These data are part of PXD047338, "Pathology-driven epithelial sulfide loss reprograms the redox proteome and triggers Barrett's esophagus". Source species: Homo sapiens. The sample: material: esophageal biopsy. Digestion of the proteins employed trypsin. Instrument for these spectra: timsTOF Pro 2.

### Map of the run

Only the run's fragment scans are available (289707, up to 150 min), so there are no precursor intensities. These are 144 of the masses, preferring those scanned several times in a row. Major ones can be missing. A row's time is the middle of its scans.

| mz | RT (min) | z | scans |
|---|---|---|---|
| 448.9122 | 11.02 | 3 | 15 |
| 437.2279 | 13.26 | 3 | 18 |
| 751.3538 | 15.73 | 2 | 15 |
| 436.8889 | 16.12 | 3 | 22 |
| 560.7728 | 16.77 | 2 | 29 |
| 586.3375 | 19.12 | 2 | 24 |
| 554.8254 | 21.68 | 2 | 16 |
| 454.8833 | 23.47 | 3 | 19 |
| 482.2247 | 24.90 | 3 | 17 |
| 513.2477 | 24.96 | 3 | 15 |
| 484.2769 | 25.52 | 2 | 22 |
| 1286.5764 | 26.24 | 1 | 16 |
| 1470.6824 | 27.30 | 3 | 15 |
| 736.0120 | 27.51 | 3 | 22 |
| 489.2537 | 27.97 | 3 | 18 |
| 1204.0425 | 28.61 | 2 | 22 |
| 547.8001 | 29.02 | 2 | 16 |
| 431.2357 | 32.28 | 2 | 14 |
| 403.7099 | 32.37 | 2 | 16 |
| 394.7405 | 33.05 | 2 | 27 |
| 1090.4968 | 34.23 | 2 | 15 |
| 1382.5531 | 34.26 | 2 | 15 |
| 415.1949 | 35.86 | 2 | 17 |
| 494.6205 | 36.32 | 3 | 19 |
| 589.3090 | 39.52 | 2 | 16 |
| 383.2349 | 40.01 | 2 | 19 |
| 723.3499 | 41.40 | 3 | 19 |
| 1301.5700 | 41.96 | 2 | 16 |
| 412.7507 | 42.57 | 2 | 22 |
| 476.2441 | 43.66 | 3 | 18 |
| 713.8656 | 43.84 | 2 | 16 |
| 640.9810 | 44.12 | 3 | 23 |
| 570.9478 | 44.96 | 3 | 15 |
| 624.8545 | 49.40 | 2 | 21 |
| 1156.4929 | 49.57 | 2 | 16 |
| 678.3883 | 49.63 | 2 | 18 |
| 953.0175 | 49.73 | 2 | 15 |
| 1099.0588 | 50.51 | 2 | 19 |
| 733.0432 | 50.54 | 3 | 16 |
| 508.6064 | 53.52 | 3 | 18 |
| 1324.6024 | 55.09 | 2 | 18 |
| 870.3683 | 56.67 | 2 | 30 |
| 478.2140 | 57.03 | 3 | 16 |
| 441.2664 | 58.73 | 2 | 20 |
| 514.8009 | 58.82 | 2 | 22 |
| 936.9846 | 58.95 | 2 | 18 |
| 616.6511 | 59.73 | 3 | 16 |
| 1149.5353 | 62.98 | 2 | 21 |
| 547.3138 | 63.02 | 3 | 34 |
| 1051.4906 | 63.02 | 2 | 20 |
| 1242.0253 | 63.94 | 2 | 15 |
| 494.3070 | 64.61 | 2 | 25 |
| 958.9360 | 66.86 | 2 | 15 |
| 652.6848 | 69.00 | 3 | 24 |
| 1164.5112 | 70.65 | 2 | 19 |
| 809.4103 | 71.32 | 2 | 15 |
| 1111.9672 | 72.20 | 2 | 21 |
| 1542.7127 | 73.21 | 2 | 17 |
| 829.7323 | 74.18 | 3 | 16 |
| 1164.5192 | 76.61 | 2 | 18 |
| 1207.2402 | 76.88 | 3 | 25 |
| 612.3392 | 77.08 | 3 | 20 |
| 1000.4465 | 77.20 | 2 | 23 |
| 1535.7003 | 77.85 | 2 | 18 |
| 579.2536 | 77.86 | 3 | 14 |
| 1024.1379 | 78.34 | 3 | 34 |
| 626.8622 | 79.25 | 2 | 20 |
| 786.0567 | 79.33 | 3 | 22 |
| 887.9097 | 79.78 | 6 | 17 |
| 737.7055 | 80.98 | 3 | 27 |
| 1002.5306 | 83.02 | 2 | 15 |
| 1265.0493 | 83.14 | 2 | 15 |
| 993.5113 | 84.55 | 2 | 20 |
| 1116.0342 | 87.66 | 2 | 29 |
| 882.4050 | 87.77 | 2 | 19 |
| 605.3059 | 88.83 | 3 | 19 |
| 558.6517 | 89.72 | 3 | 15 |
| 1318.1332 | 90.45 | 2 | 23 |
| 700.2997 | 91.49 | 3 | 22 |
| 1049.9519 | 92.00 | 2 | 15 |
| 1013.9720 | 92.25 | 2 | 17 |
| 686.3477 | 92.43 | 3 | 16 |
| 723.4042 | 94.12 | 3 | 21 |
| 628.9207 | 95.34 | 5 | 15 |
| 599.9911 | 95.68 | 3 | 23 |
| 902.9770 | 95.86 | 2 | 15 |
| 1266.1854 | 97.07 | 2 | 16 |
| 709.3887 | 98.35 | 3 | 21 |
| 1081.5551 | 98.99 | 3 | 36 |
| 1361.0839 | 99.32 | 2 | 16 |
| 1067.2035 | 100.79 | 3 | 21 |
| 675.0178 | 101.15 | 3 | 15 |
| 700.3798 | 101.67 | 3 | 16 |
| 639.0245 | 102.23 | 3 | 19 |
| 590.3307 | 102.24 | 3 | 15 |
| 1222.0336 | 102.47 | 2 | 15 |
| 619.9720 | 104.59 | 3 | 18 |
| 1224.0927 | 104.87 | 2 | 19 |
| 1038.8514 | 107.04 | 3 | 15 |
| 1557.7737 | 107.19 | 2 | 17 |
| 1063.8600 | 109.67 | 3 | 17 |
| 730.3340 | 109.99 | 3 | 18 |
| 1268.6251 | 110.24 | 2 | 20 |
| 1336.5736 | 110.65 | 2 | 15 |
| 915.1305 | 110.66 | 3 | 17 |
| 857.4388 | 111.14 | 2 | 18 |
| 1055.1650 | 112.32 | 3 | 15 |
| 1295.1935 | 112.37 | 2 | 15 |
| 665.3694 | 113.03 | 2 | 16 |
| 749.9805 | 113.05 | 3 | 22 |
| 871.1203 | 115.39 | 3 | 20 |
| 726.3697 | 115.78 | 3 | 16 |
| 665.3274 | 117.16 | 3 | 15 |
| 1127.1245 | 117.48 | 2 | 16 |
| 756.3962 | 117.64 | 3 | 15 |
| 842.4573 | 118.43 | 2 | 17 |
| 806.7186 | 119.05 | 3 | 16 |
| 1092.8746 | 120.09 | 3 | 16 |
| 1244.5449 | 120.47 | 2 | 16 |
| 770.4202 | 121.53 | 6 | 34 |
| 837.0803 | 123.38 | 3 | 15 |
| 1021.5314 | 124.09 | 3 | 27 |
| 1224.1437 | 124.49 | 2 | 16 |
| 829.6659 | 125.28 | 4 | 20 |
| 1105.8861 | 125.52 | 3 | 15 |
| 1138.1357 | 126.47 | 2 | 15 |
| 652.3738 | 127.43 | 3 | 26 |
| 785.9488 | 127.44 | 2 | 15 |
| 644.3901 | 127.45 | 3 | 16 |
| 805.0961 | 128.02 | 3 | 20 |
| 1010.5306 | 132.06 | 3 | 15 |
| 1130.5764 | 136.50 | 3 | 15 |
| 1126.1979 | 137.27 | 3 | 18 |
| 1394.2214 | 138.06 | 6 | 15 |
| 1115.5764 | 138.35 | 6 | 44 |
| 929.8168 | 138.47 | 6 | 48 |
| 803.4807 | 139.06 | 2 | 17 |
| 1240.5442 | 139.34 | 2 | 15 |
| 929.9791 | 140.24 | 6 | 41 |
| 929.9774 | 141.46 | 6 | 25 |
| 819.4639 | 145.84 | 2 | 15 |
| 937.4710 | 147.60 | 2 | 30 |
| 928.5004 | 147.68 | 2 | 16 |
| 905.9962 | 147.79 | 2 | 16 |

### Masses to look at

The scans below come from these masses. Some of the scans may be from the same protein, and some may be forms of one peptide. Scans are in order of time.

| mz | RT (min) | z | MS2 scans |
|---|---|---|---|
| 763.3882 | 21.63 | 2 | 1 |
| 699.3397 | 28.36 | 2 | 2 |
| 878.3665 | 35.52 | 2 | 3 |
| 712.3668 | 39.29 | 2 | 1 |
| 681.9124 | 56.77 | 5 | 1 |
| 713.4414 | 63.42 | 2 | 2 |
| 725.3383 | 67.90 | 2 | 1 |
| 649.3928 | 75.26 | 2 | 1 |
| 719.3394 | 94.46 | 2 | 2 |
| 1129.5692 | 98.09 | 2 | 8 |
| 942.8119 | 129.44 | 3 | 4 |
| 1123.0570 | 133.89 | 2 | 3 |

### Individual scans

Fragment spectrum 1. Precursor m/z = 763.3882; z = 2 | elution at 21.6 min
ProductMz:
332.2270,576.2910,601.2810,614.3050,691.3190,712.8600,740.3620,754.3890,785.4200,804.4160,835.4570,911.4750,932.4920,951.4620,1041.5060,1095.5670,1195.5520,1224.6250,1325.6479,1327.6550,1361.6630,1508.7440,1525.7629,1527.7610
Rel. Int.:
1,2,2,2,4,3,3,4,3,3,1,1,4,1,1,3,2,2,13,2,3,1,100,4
Peaks accounted for: y3 = 332.2270, y5 = 576.2910, y6 = 691.3190, y12++ = 712.8600, precursor-H2O++ = 754.3890, y7 = 804.4160, b7 = 835.4570, y8 = 932.4920, y9 = 1095.5670, y10 = 1224.6250, y11 = 1325.6479, b12-H2O = 1361.6630, precursor = 1525.7629
Proposed peptide: TVTEYKIDEDGKK (very high)
Protein: Eukaryotic translation initiation factor 3 subunit G (EIF3G, O75821)

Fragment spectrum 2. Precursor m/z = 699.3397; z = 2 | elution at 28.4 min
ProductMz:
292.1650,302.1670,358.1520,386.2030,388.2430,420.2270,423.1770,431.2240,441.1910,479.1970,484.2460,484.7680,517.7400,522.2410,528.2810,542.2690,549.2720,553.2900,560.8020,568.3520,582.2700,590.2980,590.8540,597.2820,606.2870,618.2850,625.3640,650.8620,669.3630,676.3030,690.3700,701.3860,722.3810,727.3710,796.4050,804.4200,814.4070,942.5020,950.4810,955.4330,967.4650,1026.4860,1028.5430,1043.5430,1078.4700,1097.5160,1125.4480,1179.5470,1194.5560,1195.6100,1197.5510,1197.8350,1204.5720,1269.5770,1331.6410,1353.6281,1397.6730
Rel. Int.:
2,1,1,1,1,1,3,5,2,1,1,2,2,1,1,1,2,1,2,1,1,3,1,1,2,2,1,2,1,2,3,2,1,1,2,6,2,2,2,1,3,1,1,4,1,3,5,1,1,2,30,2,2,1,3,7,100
Compared with scan 1, this peptide measures about 128.10 Da lighter. Shifted by that mass: scan 1's y7 to 676.3030 (y6 here), y9 to 967.4650 (y8 here), y11 to 1197.5510 (y10 here).
Peaks accounted for: b3 = 302.1670, y8++ = 484.2460, y6 = 676.3030, b6 = 722.3810, y7 = 804.4200, b8 = 950.4810, y8 = 967.4650, y10-H2O = 1179.5470, b10 = 1194.5560, y10 = 1197.5510, precursor = 1397.6730
Proposed peptide: TVTEYKIDEDGK (very high)
Protein: Eukaryotic translation initiation factor 3 subunit G (EIF3G, O75821)

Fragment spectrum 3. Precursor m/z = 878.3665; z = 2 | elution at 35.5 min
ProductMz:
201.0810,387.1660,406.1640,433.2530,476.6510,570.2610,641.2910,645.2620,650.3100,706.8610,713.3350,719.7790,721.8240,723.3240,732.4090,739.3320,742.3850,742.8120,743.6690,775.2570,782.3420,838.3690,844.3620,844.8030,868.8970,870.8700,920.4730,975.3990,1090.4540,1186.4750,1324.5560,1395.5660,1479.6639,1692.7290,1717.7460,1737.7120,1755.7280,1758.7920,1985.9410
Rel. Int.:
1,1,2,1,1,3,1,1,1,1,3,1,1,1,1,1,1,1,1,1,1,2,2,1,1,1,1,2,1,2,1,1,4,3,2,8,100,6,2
Peaks accounted for: b3 = 406.1640, y4 = 570.2610, y5 = 641.2910, b6 = 782.3420, b10 = 1186.4750, precursor = 1755.7280
Proposed peptide: FEEFQTDM[Oxidation]AAHEER (high)
Protein: Spectrin alpha chain, non-erythrocytic 1 (SPTAN1, Q13813)

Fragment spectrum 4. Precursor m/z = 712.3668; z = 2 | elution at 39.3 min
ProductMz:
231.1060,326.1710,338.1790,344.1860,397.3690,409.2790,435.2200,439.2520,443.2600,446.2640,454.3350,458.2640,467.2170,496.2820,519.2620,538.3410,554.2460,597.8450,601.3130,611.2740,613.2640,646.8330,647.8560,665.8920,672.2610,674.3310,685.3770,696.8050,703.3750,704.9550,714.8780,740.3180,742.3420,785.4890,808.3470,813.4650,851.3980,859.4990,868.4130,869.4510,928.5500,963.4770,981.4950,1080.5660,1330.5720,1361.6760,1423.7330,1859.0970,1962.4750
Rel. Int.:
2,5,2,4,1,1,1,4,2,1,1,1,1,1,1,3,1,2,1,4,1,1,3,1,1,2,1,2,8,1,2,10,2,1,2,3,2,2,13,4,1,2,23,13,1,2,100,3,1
Peaks accounted for: b3-H2O = 326.1710, y2 = 338.1790, b3 = 344.1860, internal IVLK = 454.3350, y3 = 467.2170, y4 = 554.2460, y5 = 611.2740, y11++ = 647.8560, precursor-H2O++ = 703.3750, y6 = 740.3180, b7 = 813.4650, y7-NH3 = 851.3980, y7 = 868.4130, y8-H2O = 963.4770, y8 = 981.4950, y9 = 1080.5660, precursor = 1423.7330
Proposed peptide: ETIVLKEGSEYR (very high)
Protein: Rho GDP-dissociation inhibitor 2 (ARHGDIB, P52566)

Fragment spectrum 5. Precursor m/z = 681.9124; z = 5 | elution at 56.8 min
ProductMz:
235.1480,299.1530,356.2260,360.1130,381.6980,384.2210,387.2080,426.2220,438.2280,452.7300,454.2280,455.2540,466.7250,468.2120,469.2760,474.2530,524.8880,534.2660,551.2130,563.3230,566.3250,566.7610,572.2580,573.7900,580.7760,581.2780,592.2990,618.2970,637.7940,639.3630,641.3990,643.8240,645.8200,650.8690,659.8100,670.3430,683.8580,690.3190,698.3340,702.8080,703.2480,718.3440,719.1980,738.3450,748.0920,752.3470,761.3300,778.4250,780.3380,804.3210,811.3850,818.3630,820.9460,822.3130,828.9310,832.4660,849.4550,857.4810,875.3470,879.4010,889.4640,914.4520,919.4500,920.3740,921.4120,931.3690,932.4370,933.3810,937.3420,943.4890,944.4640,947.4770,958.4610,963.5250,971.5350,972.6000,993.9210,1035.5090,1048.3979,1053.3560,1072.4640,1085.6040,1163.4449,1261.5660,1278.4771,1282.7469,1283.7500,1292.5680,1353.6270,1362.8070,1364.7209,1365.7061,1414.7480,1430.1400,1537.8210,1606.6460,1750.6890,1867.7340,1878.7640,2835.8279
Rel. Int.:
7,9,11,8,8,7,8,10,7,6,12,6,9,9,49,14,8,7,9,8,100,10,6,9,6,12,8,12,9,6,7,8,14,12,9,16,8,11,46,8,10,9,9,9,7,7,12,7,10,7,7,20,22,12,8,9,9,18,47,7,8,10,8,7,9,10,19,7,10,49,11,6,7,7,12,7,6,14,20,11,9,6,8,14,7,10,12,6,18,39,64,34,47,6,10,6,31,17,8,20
Peaks accounted for: internal KLN = 356.2260, b4-H2O = 454.2280, b8++ = 466.7250, y4 = 469.2760, y5 = 566.3250, b10-NH3++ = 572.2580, b10++ = 580.7760, b6 = 698.3340, b12++ = 702.8080, y14++ = 828.9310, y7 = 857.4810, b15++ = 875.3470, b8-H2O = 914.4520, b16-NH3++ = 931.3690, b8 = 932.4370, y8 = 971.5350, y12 = 1414.7480, b16 = 1878.7640
Proposed peptide: [Acetyl]-TEKAPEPHVEEDDDDELDSKLNYKPPPQK (high)
Protein: Rho GDP-dissociation inhibitor 2 (ARHGDIB, P52566)

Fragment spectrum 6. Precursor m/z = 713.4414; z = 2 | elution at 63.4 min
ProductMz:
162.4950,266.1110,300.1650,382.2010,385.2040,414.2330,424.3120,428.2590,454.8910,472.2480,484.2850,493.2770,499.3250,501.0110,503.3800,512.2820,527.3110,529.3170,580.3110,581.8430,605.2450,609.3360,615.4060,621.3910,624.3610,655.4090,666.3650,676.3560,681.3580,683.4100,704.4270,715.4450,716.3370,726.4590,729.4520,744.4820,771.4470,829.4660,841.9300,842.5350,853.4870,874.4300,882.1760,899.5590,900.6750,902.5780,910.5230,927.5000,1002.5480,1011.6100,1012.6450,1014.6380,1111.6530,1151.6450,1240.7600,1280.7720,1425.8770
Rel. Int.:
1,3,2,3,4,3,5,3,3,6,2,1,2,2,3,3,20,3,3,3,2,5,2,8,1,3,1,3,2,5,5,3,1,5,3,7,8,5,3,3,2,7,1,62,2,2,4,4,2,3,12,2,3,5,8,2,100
Peaks accounted for: b4 = 414.2330, b5 = 527.3110, y5 = 615.4060, a7 = 655.4090, b7-NH3 = 666.3650, b7 = 683.4100, precursor-H2O++ = 704.4270, y6-NH3 = 726.4590, y7 = 842.5350, y8 = 899.5590, y9 = 1012.6450, y11 = 1240.7600, precursor = 1425.8770
Proposed peptide: GKDLIGVQNLLKK (high)
Protein: Spectrin alpha chain, non-erythrocytic 1 (SPTAN1, Q13813)

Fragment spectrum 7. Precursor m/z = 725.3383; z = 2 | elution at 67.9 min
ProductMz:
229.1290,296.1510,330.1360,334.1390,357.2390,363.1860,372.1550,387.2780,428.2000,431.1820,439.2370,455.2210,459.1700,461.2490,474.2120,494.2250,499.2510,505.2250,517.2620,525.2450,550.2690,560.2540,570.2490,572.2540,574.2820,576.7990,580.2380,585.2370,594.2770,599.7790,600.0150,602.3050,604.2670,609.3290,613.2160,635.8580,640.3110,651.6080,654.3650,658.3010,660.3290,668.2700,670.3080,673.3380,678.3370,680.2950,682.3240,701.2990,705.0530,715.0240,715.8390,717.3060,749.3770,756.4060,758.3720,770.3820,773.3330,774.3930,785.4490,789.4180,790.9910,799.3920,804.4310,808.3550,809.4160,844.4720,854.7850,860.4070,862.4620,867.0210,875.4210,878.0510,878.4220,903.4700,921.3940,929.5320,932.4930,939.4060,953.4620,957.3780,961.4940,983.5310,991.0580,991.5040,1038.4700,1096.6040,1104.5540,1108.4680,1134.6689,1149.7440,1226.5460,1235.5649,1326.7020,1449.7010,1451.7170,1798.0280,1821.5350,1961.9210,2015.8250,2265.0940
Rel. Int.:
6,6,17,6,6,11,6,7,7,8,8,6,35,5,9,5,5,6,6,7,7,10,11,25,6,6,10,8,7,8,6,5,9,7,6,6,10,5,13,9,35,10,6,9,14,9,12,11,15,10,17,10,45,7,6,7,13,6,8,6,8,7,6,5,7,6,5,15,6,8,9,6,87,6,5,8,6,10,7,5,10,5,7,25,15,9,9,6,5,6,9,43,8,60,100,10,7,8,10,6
Peaks accounted for: y3 = 363.1860, b4 = 459.1700, b5 = 572.2540, y5-H2O = 660.3290, y5 = 678.3370, b6 = 701.2990, y6 = 749.3770, y7-H2O = 860.4070, y7 = 878.4220, y8 = 991.5040, y10 = 1235.5649
Proposed peptide: DVDEIEAW[Oxidation]ISEK (moderate)
Protein: Spectrin alpha chain, non-erythrocytic 1 (SPTAN1, Q13813), if the peptide is right

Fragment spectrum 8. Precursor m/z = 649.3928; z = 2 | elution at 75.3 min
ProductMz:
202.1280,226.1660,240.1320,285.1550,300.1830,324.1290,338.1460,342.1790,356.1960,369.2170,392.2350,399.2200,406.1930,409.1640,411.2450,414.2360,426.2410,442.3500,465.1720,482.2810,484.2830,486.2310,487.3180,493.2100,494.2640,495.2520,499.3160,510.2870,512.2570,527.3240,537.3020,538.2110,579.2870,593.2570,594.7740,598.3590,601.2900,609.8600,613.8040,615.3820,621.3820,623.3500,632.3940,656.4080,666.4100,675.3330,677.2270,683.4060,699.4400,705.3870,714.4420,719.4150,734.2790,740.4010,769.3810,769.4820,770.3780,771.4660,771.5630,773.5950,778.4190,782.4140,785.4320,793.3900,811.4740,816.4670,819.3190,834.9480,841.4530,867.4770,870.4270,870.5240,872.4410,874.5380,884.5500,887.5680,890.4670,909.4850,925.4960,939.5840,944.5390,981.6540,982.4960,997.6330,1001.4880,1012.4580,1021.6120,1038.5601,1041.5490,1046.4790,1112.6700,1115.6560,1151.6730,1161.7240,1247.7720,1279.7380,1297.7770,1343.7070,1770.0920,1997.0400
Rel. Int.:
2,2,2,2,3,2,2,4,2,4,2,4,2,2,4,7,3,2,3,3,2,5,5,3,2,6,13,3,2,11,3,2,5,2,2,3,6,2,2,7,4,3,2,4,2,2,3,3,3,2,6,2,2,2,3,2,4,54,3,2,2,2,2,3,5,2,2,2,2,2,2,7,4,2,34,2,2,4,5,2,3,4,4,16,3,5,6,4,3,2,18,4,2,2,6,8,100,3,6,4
Relative to scan 6, this peptide measures about 128.10 Da lighter. Shared peaks include that scan's b4, b5 and b7. Moved by the same mass: scan 6's y5 to 487.3180 (y4 here), y7 to 714.4420 (y6 here), y8 to 771.4660 (y7 here), y9 to 884.5500 (y8 here), y11 to 1112.6700 (y10 here).
Peaks accounted for: internal GVQ = 285.1550, internal DLIG = 399.2200, b4 = 414.2360, y4 = 487.3180, y9++ = 499.3160, b5-NH3 = 510.2870, b5 = 527.3240, y5-NH3 = 598.3590, y5 = 615.3820, b7 = 683.4060, y6 = 714.4420, y7 = 771.4660, b8 = 811.4740, y8 = 884.5500, b9 = 925.4960, y9 = 997.6330, y10 = 1112.6700, b11 = 1151.6730, precursor = 1297.7770
Proposed peptide: GKDLIGVQNLLK (very high)
Protein: Spectrin alpha chain, non-erythrocytic 1 (SPTAN1, Q13813)

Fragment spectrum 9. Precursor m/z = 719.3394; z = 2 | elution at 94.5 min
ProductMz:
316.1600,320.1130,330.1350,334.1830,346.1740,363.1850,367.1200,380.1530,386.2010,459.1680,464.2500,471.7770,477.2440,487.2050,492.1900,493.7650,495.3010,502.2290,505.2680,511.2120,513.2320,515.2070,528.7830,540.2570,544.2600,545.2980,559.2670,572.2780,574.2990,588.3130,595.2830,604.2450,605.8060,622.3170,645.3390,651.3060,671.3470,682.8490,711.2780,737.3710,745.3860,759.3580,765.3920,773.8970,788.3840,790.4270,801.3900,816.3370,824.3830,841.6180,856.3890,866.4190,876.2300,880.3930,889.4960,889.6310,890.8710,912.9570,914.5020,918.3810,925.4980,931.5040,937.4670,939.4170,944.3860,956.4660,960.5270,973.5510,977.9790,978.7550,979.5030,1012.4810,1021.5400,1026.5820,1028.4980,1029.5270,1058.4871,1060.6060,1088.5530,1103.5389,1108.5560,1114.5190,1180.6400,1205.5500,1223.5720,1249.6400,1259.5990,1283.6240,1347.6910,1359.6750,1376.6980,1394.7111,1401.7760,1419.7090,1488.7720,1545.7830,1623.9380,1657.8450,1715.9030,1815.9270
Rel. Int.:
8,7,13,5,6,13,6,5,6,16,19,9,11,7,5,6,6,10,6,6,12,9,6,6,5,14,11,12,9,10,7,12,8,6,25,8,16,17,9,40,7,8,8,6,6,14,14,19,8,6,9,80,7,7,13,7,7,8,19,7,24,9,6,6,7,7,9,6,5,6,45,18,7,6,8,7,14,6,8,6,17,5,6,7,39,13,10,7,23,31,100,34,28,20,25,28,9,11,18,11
Peaks accounted for: y3 = 363.1850, b4 = 459.1680, y6 = 737.3710, y7 = 866.4190, b8-H2O = 944.3860, y8 = 979.5030, y9 = 1108.5560, y10-H2O = 1205.5500, y10 = 1223.5720
Proposed peptide: DVDEIEAW[Trp->Kynurenin]ISEK (high)
Protein: Spectrin alpha chain, non-erythrocytic 1 (SPTAN1, Q13813)

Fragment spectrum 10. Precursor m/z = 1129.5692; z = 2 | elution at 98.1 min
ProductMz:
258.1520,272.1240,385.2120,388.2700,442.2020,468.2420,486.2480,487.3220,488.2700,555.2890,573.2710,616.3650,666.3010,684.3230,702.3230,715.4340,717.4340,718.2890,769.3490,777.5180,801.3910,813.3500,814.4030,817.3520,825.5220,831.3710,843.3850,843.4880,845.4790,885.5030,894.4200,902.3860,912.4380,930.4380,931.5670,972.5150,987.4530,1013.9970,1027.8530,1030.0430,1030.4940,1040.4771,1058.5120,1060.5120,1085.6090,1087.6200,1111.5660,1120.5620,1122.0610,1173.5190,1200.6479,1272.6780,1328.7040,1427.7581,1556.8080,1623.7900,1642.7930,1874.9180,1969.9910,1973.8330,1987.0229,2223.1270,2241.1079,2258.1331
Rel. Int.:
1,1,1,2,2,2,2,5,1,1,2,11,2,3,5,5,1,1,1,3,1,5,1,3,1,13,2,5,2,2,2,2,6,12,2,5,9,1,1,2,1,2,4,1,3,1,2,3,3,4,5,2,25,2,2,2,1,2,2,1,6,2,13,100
Peaks accounted for: b3 = 272.1240, b4 = 385.2120, b5-H2O = 468.2420, b5 = 486.2480, y4 = 487.3220, y5 = 616.3650, b7-H2O = 684.3230, b7 = 702.3230, y6 = 715.4340, b8-H2O = 813.3500, b8 = 831.3710, y7 = 843.4880, b9-H2O = 912.4380, b9 = 930.4380, b10 = 987.4530, b11-H2O = 1040.4771, b11 = 1058.5120, y9 = 1085.6090, precursor-H2O++ = 1120.5620, b12 = 1173.5190, y10 = 1200.6479, y12 = 1328.7040, y13 = 1427.7581, y14 = 1556.8080, b16 = 1642.7930, y18-NH3 = 1969.9910, y18 = 1987.0229, precursor = 2258.1331
Proposed peptide: EAALTSEEVGADLEQVEVLQK (very high)
Protein: Spectrin alpha chain, non-erythrocytic 1 (SPTAN1, Q13813)

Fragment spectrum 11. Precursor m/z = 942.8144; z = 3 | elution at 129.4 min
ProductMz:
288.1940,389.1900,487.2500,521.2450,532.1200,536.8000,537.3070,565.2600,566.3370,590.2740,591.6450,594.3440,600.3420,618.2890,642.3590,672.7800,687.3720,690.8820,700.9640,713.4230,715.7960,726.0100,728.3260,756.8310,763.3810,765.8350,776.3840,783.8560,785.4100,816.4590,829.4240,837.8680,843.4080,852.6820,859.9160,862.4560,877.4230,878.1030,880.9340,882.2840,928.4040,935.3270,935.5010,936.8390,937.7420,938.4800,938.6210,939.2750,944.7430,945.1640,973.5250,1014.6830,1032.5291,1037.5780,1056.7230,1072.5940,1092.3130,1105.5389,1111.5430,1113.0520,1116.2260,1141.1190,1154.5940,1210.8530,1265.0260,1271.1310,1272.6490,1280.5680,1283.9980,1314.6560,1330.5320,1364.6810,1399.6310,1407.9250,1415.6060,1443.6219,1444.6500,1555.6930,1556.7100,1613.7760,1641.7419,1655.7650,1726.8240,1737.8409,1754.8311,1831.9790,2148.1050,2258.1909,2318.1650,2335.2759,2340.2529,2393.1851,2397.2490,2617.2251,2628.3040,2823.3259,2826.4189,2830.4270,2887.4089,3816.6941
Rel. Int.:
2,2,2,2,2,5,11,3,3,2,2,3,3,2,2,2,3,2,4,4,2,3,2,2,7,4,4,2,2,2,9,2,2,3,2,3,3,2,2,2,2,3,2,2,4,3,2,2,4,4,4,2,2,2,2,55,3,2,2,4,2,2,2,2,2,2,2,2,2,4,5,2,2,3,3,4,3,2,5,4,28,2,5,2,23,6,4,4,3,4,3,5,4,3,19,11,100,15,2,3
Peaks accounted for: y4 = 487.2500, y9++ = 536.8000, y5 = 600.3420, y7 = 862.4560, b18++ = 1032.5291, y9 = 1072.5940, b19-NH3++ = 1105.5389, y21++ = 1271.1310, y22++ = 1314.6560, b12 = 1399.6310, b14 = 1641.7419, b15-NH3 = 1737.8409, b15 = 1754.8311, y22 = 2628.3040, precursor = 2826.4189
Proposed peptide: VVSM[Oxidation]DENFHPLNELIPLVYIQDPK (high)
Protein: Alpha-2-macroglobulin (A2M, P01023)

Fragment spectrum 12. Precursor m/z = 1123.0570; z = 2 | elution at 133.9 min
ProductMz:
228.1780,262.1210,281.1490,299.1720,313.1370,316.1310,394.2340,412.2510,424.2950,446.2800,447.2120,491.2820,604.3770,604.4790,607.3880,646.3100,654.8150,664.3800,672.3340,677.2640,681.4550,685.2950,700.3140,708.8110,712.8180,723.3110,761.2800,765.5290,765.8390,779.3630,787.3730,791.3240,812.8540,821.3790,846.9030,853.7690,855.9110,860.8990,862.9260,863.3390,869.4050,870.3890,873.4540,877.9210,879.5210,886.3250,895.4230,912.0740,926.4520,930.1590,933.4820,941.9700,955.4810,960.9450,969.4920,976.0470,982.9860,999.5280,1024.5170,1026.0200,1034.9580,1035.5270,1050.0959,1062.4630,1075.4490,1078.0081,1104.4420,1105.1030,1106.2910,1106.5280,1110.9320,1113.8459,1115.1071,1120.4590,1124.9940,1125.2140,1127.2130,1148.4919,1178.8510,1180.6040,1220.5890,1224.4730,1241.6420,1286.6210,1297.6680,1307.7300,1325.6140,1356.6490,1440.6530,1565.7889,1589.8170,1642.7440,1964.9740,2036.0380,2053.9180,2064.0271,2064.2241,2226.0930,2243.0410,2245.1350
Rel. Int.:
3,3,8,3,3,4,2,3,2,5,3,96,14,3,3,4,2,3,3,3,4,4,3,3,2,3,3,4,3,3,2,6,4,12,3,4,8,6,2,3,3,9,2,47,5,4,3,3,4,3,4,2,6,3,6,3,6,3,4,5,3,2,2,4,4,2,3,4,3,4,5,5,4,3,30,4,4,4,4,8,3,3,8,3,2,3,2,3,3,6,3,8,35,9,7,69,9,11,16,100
Peaks accounted for: y2 = 281.1490, y3 = 394.2340, y4 = 491.2820, y5 = 604.3770, b12++ = 700.3140, b7 = 791.3240, b14-NH3++ = 812.8540, b14++ = 821.3790, b15-NH3++ = 869.4050, b15++ = 877.9210, b16++ = 926.4520, b17++ = 982.9860, b9 = 1075.4490, y11 = 1307.7300, b17 = 1964.9740, a18 = 2036.0380, b18 = 2064.0271
Proposed peptide: VVSM[Oxidation]DENFHPLNELIPLVY (very high)
Protein: Alpha-2-macroglobulin (A2M, P01023)

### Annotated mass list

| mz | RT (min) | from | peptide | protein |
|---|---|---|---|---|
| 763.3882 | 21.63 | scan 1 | TVTEYKIDEDGKK | EIF3G |
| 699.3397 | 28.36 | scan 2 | TVTEYKIDEDGK | EIF3G |
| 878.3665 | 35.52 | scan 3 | FEEFQTDM[Oxidation]AAHEER | SPTAN1 |
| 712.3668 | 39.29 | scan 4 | ETIVLKEGSEYR | ARHGDIB |
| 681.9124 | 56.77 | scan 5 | [Acetyl]-TEKAPEPHVEEDDDDELDSKLNYKPPPQK | ARHGDIB |
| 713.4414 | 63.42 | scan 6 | GKDLIGVQNLLKK | SPTAN1 |
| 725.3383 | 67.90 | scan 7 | DVDEIEAW[Oxidation]ISEK (uncertain) | SPTAN1, if the peptide is right |
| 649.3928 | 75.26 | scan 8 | GKDLIGVQNLLK | SPTAN1 |
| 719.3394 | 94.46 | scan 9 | DVDEIEAW[Trp->Kynurenin]ISEK | SPTAN1 |
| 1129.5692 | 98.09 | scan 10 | EAALTSEEVGADLEQVEVLQK | SPTAN1 |
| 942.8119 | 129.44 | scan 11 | VVSM[Oxidation]DENFHPLNELIPLVYIQDPK | A2M |
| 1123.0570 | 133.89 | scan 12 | VVSM[Oxidation]DENFHPLNELIPLVY | A2M |

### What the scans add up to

- Scans 1 and 2: 2 peptides of Eukaryotic translation initiation factor 3 subunit G (EIF3G, O75821). These scans cover residues 66-78 of its 320 residues.
- Scans 3, 6, 8, 9 and 10: 5 peptides of Spectrin alpha chain, non-erythrocytic 1 (SPTAN1, Q13813). These scans cover residues 191-204, 813-825, 1111-1131 and 1559-1570 of its 2472 residues. Scan 7 may belong here too.
- Scans 4 and 5: 2 peptides of Rho GDP-dissociation inhibitor 2 (ARHGDIB, P52566). These scans cover residues 2-30 and 97-108 of its 201 residues.
- Scans 11 and 12: 2 peptides of Alpha-2-macroglobulin (A2M, P01023). These scans cover residues 148-171 of its 1474 residues.